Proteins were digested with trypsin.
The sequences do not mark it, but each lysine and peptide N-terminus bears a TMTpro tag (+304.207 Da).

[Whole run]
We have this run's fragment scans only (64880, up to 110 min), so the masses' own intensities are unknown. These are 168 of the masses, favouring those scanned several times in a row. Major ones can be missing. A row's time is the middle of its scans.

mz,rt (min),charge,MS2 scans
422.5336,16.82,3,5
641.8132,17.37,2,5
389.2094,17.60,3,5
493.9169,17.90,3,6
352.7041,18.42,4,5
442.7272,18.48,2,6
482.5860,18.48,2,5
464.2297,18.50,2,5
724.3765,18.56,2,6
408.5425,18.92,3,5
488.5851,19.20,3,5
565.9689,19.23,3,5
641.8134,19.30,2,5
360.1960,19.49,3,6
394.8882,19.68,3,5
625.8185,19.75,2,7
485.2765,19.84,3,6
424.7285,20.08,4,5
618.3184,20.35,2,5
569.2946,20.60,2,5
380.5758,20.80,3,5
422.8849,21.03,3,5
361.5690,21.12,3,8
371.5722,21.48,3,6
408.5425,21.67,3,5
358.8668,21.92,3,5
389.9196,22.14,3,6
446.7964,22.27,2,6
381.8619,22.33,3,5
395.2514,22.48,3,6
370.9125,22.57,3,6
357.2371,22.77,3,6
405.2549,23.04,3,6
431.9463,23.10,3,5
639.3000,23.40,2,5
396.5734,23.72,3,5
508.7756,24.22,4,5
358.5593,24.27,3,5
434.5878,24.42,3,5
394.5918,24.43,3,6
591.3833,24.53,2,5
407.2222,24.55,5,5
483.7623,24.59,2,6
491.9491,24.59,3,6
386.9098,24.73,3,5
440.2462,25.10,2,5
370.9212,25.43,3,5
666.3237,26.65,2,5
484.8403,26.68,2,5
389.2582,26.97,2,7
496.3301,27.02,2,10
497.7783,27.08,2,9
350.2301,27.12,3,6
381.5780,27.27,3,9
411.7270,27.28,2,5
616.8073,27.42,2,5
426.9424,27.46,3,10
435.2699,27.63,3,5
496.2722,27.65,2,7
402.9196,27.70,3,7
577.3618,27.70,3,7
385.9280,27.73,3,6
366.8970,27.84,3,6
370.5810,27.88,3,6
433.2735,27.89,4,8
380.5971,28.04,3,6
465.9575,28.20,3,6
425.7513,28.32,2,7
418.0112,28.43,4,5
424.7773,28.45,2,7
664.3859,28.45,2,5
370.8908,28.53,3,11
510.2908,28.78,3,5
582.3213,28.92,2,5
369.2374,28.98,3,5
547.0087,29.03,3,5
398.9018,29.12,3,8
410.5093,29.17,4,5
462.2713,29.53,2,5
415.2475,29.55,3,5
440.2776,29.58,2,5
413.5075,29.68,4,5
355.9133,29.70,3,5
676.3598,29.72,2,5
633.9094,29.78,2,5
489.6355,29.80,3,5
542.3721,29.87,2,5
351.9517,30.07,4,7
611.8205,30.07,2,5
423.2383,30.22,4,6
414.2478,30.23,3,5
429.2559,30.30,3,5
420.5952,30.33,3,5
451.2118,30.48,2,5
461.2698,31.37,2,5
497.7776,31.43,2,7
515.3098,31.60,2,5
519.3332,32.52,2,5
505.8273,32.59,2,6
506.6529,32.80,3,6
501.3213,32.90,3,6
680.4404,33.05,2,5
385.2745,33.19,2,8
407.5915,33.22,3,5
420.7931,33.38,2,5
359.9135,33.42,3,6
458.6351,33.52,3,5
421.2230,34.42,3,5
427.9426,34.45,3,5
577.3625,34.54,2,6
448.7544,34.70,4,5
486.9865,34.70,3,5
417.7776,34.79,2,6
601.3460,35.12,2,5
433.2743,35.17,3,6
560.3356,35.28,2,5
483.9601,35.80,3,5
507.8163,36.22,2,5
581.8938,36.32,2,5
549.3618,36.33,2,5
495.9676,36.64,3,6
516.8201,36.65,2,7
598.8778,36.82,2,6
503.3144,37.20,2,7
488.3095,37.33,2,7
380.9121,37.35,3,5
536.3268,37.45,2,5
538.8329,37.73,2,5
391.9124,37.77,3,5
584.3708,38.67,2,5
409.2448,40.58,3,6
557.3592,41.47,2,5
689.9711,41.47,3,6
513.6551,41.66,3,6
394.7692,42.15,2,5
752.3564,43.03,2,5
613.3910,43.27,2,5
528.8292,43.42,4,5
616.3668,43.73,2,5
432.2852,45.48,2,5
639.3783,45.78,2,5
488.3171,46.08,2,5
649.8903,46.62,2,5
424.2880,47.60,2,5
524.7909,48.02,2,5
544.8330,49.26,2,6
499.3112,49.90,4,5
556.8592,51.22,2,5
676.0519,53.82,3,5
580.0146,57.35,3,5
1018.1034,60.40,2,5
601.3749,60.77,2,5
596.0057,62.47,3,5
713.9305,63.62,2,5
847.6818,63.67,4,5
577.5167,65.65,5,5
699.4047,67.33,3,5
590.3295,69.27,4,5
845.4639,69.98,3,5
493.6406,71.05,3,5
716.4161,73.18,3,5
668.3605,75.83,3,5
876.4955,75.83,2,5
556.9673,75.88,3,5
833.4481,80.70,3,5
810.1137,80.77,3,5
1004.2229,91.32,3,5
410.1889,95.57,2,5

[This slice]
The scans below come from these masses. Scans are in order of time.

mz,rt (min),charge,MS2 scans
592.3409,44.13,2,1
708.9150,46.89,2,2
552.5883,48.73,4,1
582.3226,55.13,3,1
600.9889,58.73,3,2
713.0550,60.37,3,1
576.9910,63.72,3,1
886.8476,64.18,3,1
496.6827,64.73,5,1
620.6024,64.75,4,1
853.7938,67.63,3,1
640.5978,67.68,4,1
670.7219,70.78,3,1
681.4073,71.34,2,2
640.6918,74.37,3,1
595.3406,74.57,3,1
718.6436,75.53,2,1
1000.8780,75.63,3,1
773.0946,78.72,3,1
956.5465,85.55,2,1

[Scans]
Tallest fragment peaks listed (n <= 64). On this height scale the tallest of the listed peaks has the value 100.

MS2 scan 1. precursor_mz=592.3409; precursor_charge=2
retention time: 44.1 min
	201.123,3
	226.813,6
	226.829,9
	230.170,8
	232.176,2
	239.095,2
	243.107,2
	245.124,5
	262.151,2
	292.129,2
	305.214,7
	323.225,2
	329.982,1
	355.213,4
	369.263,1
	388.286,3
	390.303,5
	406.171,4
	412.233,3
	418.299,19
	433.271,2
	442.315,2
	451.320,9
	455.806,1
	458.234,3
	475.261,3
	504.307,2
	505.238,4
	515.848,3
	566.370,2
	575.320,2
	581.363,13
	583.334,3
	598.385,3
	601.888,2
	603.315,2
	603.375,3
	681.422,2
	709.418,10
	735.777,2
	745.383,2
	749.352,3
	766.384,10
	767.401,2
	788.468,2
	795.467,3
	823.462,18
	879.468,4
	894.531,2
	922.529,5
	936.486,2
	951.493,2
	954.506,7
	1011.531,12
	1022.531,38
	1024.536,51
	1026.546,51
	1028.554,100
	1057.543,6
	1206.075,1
Explained peaks: 262.151 is y2 +SR; 475.261 is y4 +NV; 603.315 is y5 +Q; 766.384 is y6 +Y; 418.299 is b1 +L; 581.363 is b2 +Y; 709.418 is b3 +Q; 823.462 is b4 +N; 922.529 is b5 +V; 245.124 is y2-NH3; 458.234 is y4-NH3; 749.352 is y6-NH3; 390.303 is a1; 681.422 is a3; 795.467 is a4; 894.531 is a5; 583.334 is p-H2O++; 406.171 is internal-YQN; 505.238 is internal-YQNV; 305.214 is tag ion
Assignment: LYQNVSR
Confidence in the match: 99%

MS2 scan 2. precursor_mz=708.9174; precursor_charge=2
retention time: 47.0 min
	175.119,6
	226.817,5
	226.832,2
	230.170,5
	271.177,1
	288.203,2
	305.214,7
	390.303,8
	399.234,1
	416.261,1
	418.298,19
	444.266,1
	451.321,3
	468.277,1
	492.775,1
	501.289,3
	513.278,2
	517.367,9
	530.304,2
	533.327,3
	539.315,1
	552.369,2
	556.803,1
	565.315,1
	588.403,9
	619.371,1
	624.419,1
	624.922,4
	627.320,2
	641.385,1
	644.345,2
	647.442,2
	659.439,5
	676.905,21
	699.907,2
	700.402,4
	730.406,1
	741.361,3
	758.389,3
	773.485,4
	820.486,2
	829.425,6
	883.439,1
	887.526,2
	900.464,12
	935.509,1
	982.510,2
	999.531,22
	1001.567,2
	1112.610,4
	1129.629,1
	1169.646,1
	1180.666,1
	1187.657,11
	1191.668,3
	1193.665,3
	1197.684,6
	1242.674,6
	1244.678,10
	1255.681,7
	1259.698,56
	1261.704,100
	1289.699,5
Explained peaks: 175.119 is y1 +R; 288.203 is y2 +L; 416.261 is y3 +Q; 530.304 is y4 +N; 644.345 is y5 +N; 758.389 is y6 +N; 829.425 is y7 +A; 900.464 is y8 +A; 999.531 is y9 +V; 418.298 is b1 +I; 517.367 is b2 +V; 588.403 is b3 +A; 659.439 is b4 +A; 773.485 is b5 +N; 887.526 is b6 +N; 1001.567 is b7 +N; 1129.629 is b8 +Q; 271.177 is y2-NH3; 399.234 is y3-NH3; 513.278 is y4-NH3; 627.320 is y5-NH3; 741.361 is y6-NH3; 883.439 is y8-NH3; 982.510 is y9-NH3; 1112.610 is b8-NH3; 390.303 is a1; 699.907 is p-H2O++; 700.402 is p-NH3++; 305.214 is tag ion
Assignment: IVAANNNQLR
Confidence in the match: 99%

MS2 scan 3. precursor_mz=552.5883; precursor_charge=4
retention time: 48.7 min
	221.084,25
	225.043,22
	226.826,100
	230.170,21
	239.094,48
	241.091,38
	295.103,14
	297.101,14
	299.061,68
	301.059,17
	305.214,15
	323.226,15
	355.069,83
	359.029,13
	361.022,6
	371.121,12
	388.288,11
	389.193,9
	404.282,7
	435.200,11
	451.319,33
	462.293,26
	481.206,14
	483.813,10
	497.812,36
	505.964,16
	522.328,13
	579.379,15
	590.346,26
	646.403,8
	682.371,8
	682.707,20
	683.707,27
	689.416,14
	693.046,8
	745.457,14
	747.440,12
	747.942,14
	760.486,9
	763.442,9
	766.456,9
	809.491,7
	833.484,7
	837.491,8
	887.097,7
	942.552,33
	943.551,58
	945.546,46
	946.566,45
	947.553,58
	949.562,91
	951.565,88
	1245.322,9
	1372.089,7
Explained peaks: 451.319 is y1 +K; 579.379 is y2 +Q; 949.562 is y5 +EQL; 809.491 is y8++ +VHK; 404.282 is b1 +V; 590.346 is b3 +AD; 689.416 is b4 +V; 505.964 is b8+++; 305.214 is tag ion
Assignment: VADVHKEQLQK
Confidence in the match: 99%

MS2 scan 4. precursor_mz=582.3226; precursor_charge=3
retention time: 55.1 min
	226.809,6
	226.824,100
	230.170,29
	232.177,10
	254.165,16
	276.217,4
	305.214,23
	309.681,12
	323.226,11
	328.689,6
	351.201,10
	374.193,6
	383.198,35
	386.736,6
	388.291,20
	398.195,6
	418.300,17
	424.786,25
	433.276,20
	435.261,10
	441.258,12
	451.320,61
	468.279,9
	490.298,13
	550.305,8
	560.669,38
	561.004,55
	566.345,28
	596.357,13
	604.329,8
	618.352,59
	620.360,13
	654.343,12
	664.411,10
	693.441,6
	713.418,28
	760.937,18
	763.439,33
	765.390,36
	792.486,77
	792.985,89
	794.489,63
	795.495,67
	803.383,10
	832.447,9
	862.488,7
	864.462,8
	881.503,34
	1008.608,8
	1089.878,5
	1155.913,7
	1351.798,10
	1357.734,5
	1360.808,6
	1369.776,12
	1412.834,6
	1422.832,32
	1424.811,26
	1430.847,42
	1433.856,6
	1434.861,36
Explained peaks: 451.320 is y1 +K; 566.345 is y2 +D; 713.418 is y3 +F; 881.503 is y5 +PA; 441.258 is y5++; 433.276 is b1 +Q; 490.298 is b2 +G; 618.352 is b3 +Q; 765.390 is b4 +M[Oxidation]; 864.462 is b5 +V; 305.214 is tag ion
Assignment: QGQM[Oxidation]VPAFDK
Confidence in the match: 99%

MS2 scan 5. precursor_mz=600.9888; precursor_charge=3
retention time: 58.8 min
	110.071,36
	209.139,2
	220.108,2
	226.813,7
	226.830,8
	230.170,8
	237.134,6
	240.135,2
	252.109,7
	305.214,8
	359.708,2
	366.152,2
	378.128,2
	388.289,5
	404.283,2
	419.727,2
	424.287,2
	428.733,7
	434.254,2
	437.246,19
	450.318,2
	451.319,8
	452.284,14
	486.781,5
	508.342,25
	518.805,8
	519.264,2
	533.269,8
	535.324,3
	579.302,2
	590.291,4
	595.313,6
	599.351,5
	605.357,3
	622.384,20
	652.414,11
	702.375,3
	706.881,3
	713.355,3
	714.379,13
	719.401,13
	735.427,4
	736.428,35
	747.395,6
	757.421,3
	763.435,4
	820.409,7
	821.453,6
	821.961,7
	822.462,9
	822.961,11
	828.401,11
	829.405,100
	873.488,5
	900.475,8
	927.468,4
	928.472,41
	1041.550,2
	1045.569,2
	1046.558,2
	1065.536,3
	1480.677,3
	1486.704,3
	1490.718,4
Explained peaks: 451.319 is y1 +K; 508.342 is y2 +G; 622.384 is y3 +N; 736.428 is y4 +N; 873.488 is y5 +H; 437.246 is y5++; 486.781 is y6++ +V; 452.284 is b1 +F; 599.351 is b2 +F; 714.379 is b3 +D; 829.405 is b4 +D; 928.472 is b5 +V; 1065.536 is b6 +H; 533.269 is b6++; 590.291 is b7++ +N; 605.357 is y3-NH3; 719.401 is y4-NH3; 428.733 is y5-NH3++; 424.287 is a1; 900.475 is a5; 595.313 is p-NH3+++; 209.139 is internal-VH-CO; 237.134 is internal-VH; 252.109 is internal-HN; 366.152 is internal-HNN; 378.128 is internal-FDD; 110.071 is immonium H; 305.214 is tag ion
Assignment: FFDDVHNNGK
Confidence in the match: 99%

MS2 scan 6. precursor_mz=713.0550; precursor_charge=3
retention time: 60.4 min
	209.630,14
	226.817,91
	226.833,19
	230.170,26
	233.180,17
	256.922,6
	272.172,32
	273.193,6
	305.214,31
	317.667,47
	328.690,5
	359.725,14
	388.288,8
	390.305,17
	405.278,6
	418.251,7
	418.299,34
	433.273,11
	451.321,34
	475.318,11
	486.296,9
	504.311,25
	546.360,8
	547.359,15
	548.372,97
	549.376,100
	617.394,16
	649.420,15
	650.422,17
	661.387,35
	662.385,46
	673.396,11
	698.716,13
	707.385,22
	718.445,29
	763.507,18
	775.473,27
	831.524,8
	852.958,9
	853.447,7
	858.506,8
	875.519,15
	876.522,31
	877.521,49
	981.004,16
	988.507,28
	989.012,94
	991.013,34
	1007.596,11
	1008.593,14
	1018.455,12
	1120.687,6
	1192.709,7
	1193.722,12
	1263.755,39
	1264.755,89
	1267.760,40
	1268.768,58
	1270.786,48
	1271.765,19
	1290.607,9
Explained peaks: 418.251 is y3 +SRR; 209.630 is y3++; 317.667 is y5++ +SE; 852.958 is y16++; 433.273 is b1 +Q; 504.311 is b2 +A; 617.394 is b3 +L; 718.445 is b4 +T; 831.524 is b5 +L; 1018.455 is y9-NH3; 486.296 is b2-H2O; 405.278 is a1; 707.385 is p-NH3+++; 305.214 is tag ion
Assignment: QALTLTGLTANDSESRR
Confidence in the match: 90%
Probable second peptide in the scan: LGADITPK [z=2] - 451.321 is y1; 475.318 is b2; 546.360 is b3; 548.372 is y2; 649.420 is y3; 661.387 is b4; 875.519 is b6

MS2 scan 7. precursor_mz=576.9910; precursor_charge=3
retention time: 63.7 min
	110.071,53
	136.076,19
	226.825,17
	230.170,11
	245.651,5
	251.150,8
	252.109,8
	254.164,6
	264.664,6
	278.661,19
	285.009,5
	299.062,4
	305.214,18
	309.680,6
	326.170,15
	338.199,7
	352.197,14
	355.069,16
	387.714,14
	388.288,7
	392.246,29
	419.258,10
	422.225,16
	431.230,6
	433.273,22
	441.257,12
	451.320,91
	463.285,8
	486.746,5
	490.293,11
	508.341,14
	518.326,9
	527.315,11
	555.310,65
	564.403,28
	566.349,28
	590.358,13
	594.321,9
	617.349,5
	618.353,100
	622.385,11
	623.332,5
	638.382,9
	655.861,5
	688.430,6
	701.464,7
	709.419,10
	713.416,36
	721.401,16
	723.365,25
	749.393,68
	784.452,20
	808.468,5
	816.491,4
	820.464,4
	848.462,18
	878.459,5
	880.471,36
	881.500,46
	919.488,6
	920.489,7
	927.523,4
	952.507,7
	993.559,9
Compared with scan 4, this peptide measures about 15.99 Da lighter. Recurring here: that scan's b1, b2, b3, y1, y2, y3, y5 and y5++. Shifted by that mass: that scan's b4 to 749.393, b5 to 848.462.
Explained peaks: 451.320 is y1 +K; 566.349 is y2 +D; 713.416 is y3 +F; 784.452 is y4 +A; 881.500 is y5 +P; 441.257 is y5++; 433.273 is b1 +Q; 490.293 is b2 +G; 618.353 is b3 +Q; 749.393 is b4 +M; 848.462 is b5 +V; 590.358 is a3; 721.401 is a4; 820.464 is a5; 305.214 is tag ion
Assignment: QGQMVPAFDK
Confidence in the match: 99%

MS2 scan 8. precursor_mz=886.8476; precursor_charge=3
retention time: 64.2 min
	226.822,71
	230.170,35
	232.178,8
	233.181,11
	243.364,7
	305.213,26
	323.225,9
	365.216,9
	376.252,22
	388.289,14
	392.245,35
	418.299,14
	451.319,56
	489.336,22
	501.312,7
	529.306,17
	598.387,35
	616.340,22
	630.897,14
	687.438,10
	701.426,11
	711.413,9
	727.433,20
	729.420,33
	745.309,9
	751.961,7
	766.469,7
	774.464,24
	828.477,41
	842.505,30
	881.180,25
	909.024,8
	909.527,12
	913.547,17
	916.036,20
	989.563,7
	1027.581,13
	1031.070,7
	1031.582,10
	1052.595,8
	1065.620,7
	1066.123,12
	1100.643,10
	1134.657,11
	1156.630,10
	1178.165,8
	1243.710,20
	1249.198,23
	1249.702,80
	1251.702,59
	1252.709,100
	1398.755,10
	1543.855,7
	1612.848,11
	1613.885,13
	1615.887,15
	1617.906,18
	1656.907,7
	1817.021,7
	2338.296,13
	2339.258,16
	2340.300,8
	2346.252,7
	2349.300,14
Explained peaks: 451.319 is y1 +K; 598.387 is y2 +F; 727.433 is y3 +E; 828.477 is y4 +T; 630.897 is y5++ +K; 687.438 is y6++ +L; 751.961 is y7++ +E; 1817.021 is y10 +ANE; 909.024 is y10++; 1065.620 is y13++ +SLI; 392.245 is b1 +S; 529.306 is b2 +H; 616.340 is b3 +S; 729.420 is b4 +L; 365.216 is b4++; 842.505 is b5 +I; 913.547 is b6 +A; 1027.581 is b7 +N; 1156.630 is b8 +E; 1398.755 is b10 +EL; 916.036 is b11++ +K; 1031.070 is b13++ +TE; 711.413 is b4-H2O; 501.312 is a2; 701.426 is a4; 881.180 is p-NH3+++; 305.213 is tag ion; 909.527 is y10++ isotope; 1066.123 is y13++ isotope
Assignment: SHSLIANEELKTEFK
Confidence in the match: 99%

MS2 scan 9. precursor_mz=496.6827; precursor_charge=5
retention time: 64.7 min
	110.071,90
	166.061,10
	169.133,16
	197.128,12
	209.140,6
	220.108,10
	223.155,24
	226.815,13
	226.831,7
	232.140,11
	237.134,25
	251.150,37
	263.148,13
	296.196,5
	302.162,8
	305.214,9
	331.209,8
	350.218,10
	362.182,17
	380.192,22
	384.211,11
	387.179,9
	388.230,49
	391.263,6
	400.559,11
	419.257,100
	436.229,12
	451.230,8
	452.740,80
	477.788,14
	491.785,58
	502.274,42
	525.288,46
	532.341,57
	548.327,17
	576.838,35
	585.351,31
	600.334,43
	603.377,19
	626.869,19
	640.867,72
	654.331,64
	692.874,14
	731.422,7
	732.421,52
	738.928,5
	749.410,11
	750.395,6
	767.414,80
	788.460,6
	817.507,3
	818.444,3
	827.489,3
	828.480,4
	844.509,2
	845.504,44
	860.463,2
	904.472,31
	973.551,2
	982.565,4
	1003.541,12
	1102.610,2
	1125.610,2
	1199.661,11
Explained peaks: 232.140 is y2 +GR; 331.209 is y3 +V; 388.230 is y4 +G; 525.288 is y5 +H; 263.148 is y5++; 654.331 is y6 +E; 767.414 is y7 +L; 384.211 is y7++; 904.472 is y8 +H; 452.740 is y8++; 302.162 is y8+++; 1003.541 is y9 +V; 502.274 is y9++; 1102.610 is y10 +V; 1199.661 is y11 +P; 600.334 is y11++; 400.559 is y11+++; 692.874 is y13++ +GQ; 749.410 is y14++ +I; 419.257 is b1 +N; 532.341 is b2 +L; 603.377 is b3 +A; 732.421 is b4 +E; 845.504 is b5 +L; 982.565 is b6 +H; 491.785 is b6++; 548.327 is b7++ +I; 576.838 is b8++ +G; 640.867 is b9++ +Q; 738.928 is b11++ +PV; 788.460 is b12++ +V; 750.395 is y7-NH3; 827.489 is b5-H2O; 828.480 is b5-NH3; 391.263 is a1; 817.507 is a5; 169.133 is internal-PV-CO; 197.128 is internal-PV; 209.140 is internal-VH-CO; 223.155 is internal-LH-CO; 237.134 is internal-VH; 251.150 is internal-LH; 296.196 is internal-PVV; 350.218 is internal-VHL; 362.182 is internal-ELH-H2O; 380.192 is internal-ELH; 436.229 is internal-HIGQ; 451.230 is internal-AELH; 110.071 is immonium H; 305.214 is tag ion
Assignment: NLAELHIGQPVVHLEHGVGR
Confidence in the match: 99%

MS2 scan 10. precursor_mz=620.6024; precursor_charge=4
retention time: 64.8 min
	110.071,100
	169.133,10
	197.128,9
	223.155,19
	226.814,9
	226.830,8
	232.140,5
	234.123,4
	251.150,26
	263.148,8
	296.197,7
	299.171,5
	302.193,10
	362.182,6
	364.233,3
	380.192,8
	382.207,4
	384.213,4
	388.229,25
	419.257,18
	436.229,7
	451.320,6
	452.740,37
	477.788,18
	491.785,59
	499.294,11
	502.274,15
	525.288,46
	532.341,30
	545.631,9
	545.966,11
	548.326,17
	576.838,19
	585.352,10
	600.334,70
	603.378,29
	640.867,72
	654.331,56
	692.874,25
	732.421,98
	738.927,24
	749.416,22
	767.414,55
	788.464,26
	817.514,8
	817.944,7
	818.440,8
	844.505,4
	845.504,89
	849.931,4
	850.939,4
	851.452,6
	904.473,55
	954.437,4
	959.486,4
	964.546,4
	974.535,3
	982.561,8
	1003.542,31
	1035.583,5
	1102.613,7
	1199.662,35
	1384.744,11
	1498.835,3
Same neutral mass as scan 9, in a different charge state and at about the same time. The peaks in common include that scan's y8++, y9, y9++, y10, y11, y11++, y13++ and y14++.
Explained peaks: 232.140 is y2 +GR; 388.229 is y4 +GV; 525.288 is y5 +H; 263.148 is y5++; 654.331 is y6 +E; 767.414 is y7 +L; 384.213 is y7++; 904.473 is y8 +H; 452.740 is y8++; 1003.542 is y9 +V; 502.274 is y9++; 1102.613 is y10 +V; 1199.662 is y11 +P; 600.334 is y11++; 1384.744 is y13 +GQ; 692.874 is y13++; 749.416 is y14++ +I; 817.944 is y15++ +H; 545.631 is y15+++; 974.535 is y18++ +AEL; 419.257 is b1 +N; 532.341 is b2 +L; 603.378 is b3 +A; 732.421 is b4 +E; 845.504 is b5 +L; 982.561 is b6 +H; 491.785 is b6++; 548.326 is b7++ +I; 576.838 is b8++ +G; 640.867 is b9++ +Q; 738.927 is b11++ +PV; 788.464 is b12++ +V; 964.546 is b6-H2O; 817.514 is a5; 169.133 is internal-PV-CO; 197.128 is internal-PV; 223.155 is internal-LH-CO; 251.150 is internal-LH; 296.197 is internal-PVV; 299.171 is internal-IGQ; 362.182 is internal-ELH-H2O; 364.233 is internal-LHI; 380.192 is internal-ELH; 382.207 is internal-GQPV; 436.229 is internal-HIGQ; 110.071 is immonium H; 545.966 is y15+++ isotope; 818.440 is y15++ isotope
Assignment: NLAELHIGQPVVHLEHGVGR
Confidence in the match: 99%

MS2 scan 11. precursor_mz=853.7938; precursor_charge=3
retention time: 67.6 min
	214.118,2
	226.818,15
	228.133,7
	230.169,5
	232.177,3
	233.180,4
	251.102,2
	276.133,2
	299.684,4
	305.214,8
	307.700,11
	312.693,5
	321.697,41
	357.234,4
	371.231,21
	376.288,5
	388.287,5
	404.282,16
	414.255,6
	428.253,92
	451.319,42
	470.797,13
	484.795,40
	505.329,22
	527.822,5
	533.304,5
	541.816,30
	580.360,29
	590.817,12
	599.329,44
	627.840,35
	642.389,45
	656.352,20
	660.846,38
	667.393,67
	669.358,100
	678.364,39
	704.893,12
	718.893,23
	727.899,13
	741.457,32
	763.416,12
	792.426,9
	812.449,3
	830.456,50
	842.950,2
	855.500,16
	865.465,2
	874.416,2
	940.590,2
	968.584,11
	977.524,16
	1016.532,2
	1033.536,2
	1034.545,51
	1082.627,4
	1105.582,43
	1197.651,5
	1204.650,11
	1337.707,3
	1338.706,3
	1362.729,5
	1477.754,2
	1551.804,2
Explained peaks: 451.319 is y1 +K; 580.360 is y2 +E; 667.393 is y3 +S; 830.456 is y4 +Y; 977.524 is y5 +F; 1034.545 is y6 +G; 1105.582 is y7 +A; 1204.650 is y8 +V; 1362.729 is y10 +GT; 1477.754 is y11 +D; 404.282 is b1 +V; 505.329 is b2 +T; 642.389 is b3 +H; 321.697 is b3++; 741.457 is b4 +V; 371.231 is b4++; 855.500 is b5 +N; 428.253 is b5++; 968.584 is b6 +L; 484.795 is b6++; 1082.627 is b7 +N; 541.816 is b7++; 1197.651 is b8 +D; 599.329 is b8++; 627.840 is b9++ +G; 678.364 is b10++ +T; 727.899 is b11++ +V; 763.416 is b12++ +A; 865.465 is b14++ +GF; 812.449 is y4-H2O; 1016.532 is y6-H2O; 312.693 is b3-H2O++; 533.304 is b7-NH3++; 590.817 is b8-NH3++; 1337.707 is b10-H2O; 1338.706 is b10-NH3; 669.358 is b10-H2O++; 718.893 is b11-H2O++; 376.288 is a1; 940.590 is a6; 214.118 is internal-VN; 228.133 is internal-NL; 251.102 is internal-YS; 276.133 is internal-AGF; 305.214 is tag ion
Assignment: VTHVNLNDGTVAGFYSEK
Confidence in the match: 99%

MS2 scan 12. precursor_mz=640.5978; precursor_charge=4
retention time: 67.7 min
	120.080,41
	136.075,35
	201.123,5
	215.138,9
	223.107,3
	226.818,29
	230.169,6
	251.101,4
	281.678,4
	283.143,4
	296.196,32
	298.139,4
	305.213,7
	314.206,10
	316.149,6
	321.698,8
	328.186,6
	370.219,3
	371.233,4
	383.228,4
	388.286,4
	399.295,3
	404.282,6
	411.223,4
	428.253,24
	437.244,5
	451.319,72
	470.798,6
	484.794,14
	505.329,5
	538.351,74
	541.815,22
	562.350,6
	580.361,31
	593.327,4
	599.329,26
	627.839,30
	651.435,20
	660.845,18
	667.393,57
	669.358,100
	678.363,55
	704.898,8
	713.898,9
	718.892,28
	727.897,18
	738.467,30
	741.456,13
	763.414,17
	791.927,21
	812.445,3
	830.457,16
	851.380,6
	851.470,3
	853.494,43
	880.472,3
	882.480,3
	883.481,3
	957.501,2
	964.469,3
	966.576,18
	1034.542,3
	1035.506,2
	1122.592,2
Same neutral mass as scan 11, at another charge and at about the same time. Shared peaks include scan 11's b10++, b11++, b12++, y1, y2, y3, y4 and y6.
Explained peaks: 451.319 is y1 +K; 580.361 is y2 +E; 667.393 is y3 +S; 830.457 is y4 +Y; 1034.542 is y6 +GF; 404.282 is b1 +V; 505.329 is b2 +T; 321.698 is b3++ +H; 741.456 is b4 +V; 371.233 is b4++; 428.253 is b5++ +N; 484.794 is b6++ +L; 541.815 is b7++ +N; 599.329 is b8++ +D; 627.839 is b9++ +G; 678.363 is b10++ +T; 727.897 is b11++ +V; 763.414 is b12++ +A; 791.927 is b13++ +G; 562.350 is y2-H2O; 281.678 is y2-H2O++; 812.445 is y4-H2O; 669.358 is b10-H2O++; 718.892 is b11-H2O++; 201.123 is internal-TV; 223.107 is internal-YS-CO; 251.101 is internal-YS; 120.080 is immonium F; 136.075 is immonium Y; 305.213 is tag ion
Assignment: VTHVNLNDGTVAGFYSEK
Confidence in the match: 99%

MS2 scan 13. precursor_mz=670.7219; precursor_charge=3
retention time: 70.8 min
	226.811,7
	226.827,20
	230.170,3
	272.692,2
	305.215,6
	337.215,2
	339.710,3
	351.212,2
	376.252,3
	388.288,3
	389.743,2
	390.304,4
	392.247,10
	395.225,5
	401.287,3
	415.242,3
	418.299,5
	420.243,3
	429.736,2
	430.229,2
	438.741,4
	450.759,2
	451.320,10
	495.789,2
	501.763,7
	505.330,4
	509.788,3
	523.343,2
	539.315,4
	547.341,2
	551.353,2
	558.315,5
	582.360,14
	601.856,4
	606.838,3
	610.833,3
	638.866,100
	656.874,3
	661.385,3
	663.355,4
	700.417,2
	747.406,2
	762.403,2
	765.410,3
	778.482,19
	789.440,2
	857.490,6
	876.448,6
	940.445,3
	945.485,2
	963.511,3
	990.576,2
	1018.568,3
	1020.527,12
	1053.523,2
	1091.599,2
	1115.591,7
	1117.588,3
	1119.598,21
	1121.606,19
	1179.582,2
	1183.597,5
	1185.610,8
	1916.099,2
Explained peaks: 451.320 is y1 +K; 582.360 is y2 +M; 778.482 is y4 +PV; 389.743 is y4++; 418.299 is b1 +I; 547.341 is b2 +E; 661.385 is b3 +N; 789.440 is b4 +Q; 963.511 is b6 +SS; 1020.527 is b7 +G; 1119.598 is b8 +V; 390.304 is a1; 1091.599 is a8; 305.215 is tag ion
Assignment: IENQSSGVIPVMK
Confidence in the match: 99%

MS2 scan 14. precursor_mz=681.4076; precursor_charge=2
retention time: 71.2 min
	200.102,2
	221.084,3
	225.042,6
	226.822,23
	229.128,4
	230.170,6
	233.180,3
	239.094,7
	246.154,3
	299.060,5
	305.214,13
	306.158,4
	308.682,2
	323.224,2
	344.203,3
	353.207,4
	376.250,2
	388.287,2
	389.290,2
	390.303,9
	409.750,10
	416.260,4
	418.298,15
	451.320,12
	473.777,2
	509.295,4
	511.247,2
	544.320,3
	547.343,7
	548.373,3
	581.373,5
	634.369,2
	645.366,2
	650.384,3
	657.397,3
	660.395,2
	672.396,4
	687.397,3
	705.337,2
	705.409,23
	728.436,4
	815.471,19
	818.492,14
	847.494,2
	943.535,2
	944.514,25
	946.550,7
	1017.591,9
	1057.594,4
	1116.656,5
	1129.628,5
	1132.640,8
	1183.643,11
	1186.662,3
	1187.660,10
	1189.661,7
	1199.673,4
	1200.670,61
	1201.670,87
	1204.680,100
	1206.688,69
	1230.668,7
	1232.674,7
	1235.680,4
Explained peaks: 246.154 is y2 +AR; 416.260 is y4 +AV; 544.320 is y5 +Q; 657.397 is y6 +I; 728.436 is y7 +A; 815.471 is y8 +S; 944.514 is y9 +Q[Deamidated]; 418.298 is b1 +I; 547.343 is b2 +Q[Deamidated]; 634.369 is b3 +S; 705.409 is b4 +A; 818.492 is b5 +I; 946.550 is b6 +Q; 1017.591 is b7 +A; 1116.656 is b8 +V; 229.128 is y2-NH3; 687.397 is b4-H2O; 390.303 is a1; 672.396 is p-H2O++; 305.214 is tag ion
Assignment: IQ[Deamidated]SAIQAVAR
Confidence in the match: 99%

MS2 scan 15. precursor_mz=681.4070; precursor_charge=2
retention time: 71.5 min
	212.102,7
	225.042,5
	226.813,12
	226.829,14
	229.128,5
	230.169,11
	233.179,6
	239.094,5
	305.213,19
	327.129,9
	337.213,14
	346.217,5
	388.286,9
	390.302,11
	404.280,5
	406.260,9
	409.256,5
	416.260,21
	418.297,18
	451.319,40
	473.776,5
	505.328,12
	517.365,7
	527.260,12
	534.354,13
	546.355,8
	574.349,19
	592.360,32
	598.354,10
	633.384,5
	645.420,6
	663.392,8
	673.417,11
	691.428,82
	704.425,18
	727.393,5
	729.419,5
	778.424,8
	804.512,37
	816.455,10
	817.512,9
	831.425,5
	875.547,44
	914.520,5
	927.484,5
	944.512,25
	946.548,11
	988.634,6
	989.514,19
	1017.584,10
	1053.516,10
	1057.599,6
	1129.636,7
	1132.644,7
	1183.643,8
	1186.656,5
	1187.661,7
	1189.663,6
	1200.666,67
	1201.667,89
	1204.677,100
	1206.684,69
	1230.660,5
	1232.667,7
Same precursor as scan 14 and at about the same time. A modification may sit on another residue here, which would move the fragments between the two sites. Shared peaks include that scan's b1, b6, b7, y4 and y9.
Explained peaks: 416.260 is y4; 729.419 is y7 +AIQ[Deamidated]; 816.455 is y8 +S; 944.512 is y9 +Q; 418.297 is b1 +I; 546.355 is b2 +Q; 633.384 is b3 +S; 704.425 is b4 +A; 817.512 is b5 +I; 946.548 is b6 +Q[Deamidated]; 1017.584 is b7 +A; 229.128 is y2-NH3; 927.484 is y9-NH3; 390.302 is a1; 305.213 is tag ion
Assignment: IQSAIQ[Deamidated]AVAR
Confidence in the match: 99%

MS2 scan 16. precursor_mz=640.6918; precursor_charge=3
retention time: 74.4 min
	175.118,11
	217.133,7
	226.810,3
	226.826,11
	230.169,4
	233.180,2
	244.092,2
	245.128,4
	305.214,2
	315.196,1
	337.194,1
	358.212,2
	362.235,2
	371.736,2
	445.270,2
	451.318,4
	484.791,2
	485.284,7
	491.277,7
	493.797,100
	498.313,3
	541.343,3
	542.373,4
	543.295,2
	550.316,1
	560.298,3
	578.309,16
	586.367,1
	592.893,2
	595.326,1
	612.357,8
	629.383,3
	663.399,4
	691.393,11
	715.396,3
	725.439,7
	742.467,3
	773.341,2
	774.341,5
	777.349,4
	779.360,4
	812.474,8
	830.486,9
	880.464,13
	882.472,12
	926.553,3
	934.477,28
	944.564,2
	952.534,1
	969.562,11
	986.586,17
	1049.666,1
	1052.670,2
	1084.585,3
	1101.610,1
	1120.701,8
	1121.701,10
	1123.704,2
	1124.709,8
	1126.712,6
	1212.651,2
Explained peaks: 175.118 is y1 +R; 629.383 is y5; 315.196 is y5++; 742.467 is y6 +L; 371.736 is y6++; 445.270 is y7++ +F; 986.586 is y8 +P; 493.797 is y8++; 1101.610 is y9 +D; 715.396 is y12++ +SLQ; 362.235 is b1 +G; 491.277 is b2 +Q[Deamidated]; 578.309 is b3 +S; 691.393 is b4 +L; 934.477 is b6 +QD; 498.313 is y4-NH3; 612.357 is y5-NH3; 725.439 is y6-NH3; 969.562 is y8-NH3; 485.284 is y8-NH3++; 1084.585 is y9-NH3; 1212.651 is y10-NH3; 560.298 is b3-H2O; 550.316 is a3; 663.399 is a4; 217.133 is internal-PF-CO; 244.092 is internal-QD; 245.128 is internal-PF; 358.212 is internal-PFL; 543.295 is internal-PFLNA; 305.214 is tag ion
Assignment: GQ[Deamidated]SLQDPFLNALRR
Confidence in the match: 99%

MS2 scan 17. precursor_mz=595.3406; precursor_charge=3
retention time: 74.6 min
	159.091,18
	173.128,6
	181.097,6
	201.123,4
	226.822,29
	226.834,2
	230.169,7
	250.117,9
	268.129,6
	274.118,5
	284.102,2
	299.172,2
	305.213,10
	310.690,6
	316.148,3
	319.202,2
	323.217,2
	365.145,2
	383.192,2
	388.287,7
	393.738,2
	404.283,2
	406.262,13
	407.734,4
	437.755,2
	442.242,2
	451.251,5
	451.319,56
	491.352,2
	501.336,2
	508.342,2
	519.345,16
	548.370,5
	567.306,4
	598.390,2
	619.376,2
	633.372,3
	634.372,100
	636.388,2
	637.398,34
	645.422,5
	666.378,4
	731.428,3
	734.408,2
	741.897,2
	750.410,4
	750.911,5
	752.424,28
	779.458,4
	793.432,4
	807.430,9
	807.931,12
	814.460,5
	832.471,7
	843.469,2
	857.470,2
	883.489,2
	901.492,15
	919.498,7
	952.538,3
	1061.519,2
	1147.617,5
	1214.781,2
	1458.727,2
Explained peaks: 451.319 is y1 +K; 637.398 is y2 +W; 319.202 is y2++; 752.424 is y3 +D; 952.538 is y5 +SI; 406.262 is b1 +T; 519.345 is b2 +I; 634.372 is b3 +D; 731.428 is b4 +P; 832.471 is b5 +T; 919.498 is b6 +S; 1147.617 is b8 +ID; 310.690 is y2-NH3++; 734.408 is y3-H2O; 567.306 is y7-NH3++; 501.336 is b2-H2O; 814.460 is b5-H2O; 901.492 is b6-H2O; 491.352 is a2; 173.128 is internal-SI-CO; 201.123 is internal-SI; 316.148 is internal-SID; 159.091 is immonium W; 305.213 is tag ion
Assignment: TIDPTSIDWK
Confidence in the match: 99%

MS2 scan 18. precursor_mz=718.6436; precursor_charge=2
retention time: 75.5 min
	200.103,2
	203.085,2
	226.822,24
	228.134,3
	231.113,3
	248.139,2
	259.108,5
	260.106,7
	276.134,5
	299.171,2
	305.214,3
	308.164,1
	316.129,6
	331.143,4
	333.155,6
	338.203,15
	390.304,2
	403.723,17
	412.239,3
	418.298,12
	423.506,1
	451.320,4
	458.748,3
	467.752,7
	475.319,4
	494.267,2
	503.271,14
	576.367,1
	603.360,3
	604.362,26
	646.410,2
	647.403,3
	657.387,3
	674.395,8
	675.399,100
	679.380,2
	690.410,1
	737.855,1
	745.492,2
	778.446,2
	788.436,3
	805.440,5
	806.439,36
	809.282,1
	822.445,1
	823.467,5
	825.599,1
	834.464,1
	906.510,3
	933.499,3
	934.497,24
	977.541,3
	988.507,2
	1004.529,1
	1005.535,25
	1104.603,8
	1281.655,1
Explained peaks: nothing assigned
Assignment: unidentified

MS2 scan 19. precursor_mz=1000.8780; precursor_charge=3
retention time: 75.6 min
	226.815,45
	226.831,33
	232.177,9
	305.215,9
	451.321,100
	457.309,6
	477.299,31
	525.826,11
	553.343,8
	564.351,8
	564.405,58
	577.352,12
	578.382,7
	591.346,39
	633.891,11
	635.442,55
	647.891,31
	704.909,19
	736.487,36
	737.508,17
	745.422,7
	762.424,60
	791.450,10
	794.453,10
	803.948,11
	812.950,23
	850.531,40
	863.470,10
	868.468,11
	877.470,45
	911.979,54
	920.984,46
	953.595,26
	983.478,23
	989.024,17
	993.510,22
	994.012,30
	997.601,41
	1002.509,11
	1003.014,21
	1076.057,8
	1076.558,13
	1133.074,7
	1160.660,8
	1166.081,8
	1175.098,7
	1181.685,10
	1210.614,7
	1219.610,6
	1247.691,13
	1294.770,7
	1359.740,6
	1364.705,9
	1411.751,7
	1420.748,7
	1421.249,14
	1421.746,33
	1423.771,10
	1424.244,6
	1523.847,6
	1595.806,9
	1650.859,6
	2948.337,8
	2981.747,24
Explained peaks: 451.321 is y1 +K; 564.405 is y2 +I; 635.442 is y3 +A; 736.487 is y4 +T; 850.531 is y5 +N; 997.601 is y6 +F; 1160.660 is y7 +Y; 1247.691 is y8 +S; 953.595 is b3 +KSE; 477.299 is b3++; 525.826 is b4++ +P; 1181.685 is b5 +M; 591.346 is b5++; 1294.770 is b6 +L; 647.891 is b6++; 704.909 is b7++ +N; 1523.847 is b8 +D; 762.424 is b8++; 812.950 is b9++ +T; 877.470 is b10++ +E; 920.984 is b11++ +S; 1002.509 is b12++ +Y; 1076.057 is b13++ +F; 1133.074 is b14++ +N; 803.948 is b9-H2O++; 868.468 is b10-H2O++; 911.979 is b11-H2O++; 993.510 is b12-H2O++; 994.012 is b12-NH3++; 305.215 is tag ion; 1003.014 is b12++ isotope; 1076.558 is b13++ isotope
Assignment: KSEPMLNDTESYFNTAIK
Confidence in the match: 99%

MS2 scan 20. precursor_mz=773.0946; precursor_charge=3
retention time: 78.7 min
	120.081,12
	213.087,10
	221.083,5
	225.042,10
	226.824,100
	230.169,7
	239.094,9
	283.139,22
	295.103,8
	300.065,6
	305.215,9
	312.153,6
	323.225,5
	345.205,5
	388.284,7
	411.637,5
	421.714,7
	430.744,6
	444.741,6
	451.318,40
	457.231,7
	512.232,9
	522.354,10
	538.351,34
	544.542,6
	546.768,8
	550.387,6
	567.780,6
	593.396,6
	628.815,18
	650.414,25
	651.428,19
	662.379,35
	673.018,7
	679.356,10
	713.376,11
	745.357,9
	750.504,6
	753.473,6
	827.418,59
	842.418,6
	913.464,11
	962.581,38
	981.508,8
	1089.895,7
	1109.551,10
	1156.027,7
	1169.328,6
Explained peaks: 451.318 is y1 +K; 538.351 is y2 +S; 651.428 is y3 +I; 750.504 is y4 +V; 962.581 is y6 +PD; 713.376 is b4; 827.418 is b5 +N; 1109.551 is b8 +PGQ; 283.139 is internal-PGQ; 312.153 is internal-VPD; 120.081 is immonium F; 305.215 is tag ion
Assignment: SGYTNPGQFVPDVISK
Confidence in the match: 99%

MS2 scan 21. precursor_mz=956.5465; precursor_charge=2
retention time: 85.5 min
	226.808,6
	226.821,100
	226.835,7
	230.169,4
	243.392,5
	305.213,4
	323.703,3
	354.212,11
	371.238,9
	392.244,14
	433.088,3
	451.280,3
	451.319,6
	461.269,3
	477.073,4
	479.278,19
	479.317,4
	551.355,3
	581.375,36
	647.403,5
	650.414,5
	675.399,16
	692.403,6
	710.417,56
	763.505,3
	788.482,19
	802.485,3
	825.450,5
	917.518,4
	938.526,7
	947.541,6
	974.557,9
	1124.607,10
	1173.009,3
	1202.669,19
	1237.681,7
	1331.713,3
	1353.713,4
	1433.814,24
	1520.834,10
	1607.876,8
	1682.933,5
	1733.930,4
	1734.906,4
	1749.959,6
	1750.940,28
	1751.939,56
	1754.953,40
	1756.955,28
Explained peaks: 371.238 is y3 +PVR; 581.375 is y5 +PL; 710.417 is y6 +E; 825.450 is y7 +D; 938.526 is y8 +I; 1124.607 is y9 +W; 1237.681 is y10 +I; 1433.814 is y12 +PV; 1520.834 is y13 +S; 392.244 is b1 +S; 479.278 is b2 +S; 675.399 is b4 +PV; 788.482 is b5 +I; 974.557 is b6 +W; 1202.669 is b8 +ID; 1331.713 is b9 +E; 354.212 is y3-NH3; 692.403 is y6-H2O; 461.269 is b2-H2O; 451.280 is a2; 647.403 is a4; 947.541 is p-H2O++; 305.213 is tag ion
Assignment: SSPVIWIDEPLPVR
Confidence in the match: 99%

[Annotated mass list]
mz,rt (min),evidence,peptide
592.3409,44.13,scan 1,LYQNVSR
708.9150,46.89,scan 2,IVAANNNQLR
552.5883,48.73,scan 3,VADVHKEQLQK
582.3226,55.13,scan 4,QGQM[Oxidation]VPAFDK
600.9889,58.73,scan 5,FFDDVHNNGK
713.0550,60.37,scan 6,QALTLTGLTANDSESRR
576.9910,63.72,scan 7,QGQMVPAFDK
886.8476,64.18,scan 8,SHSLIANEELKTEFK
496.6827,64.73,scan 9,NLAELHIGQPVVHLEHGVGR
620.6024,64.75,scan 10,NLAELHIGQPVVHLEHGVGR
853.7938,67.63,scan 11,VTHVNLNDGTVAGFYSEK
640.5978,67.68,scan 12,VTHVNLNDGTVAGFYSEK
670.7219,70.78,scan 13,IENQSSGVIPVMK
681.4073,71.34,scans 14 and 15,IQ[Deamidated]SAIQAVAR
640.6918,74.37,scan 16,GQ[Deamidated]SLQDPFLNALRR
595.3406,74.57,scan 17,TIDPTSIDWK
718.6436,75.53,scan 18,unknown
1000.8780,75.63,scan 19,KSEPMLNDTESYFNTAIK
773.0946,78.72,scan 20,SGYTNPGQFVPDVISK
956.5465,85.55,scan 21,SSPVIWIDEPLPVR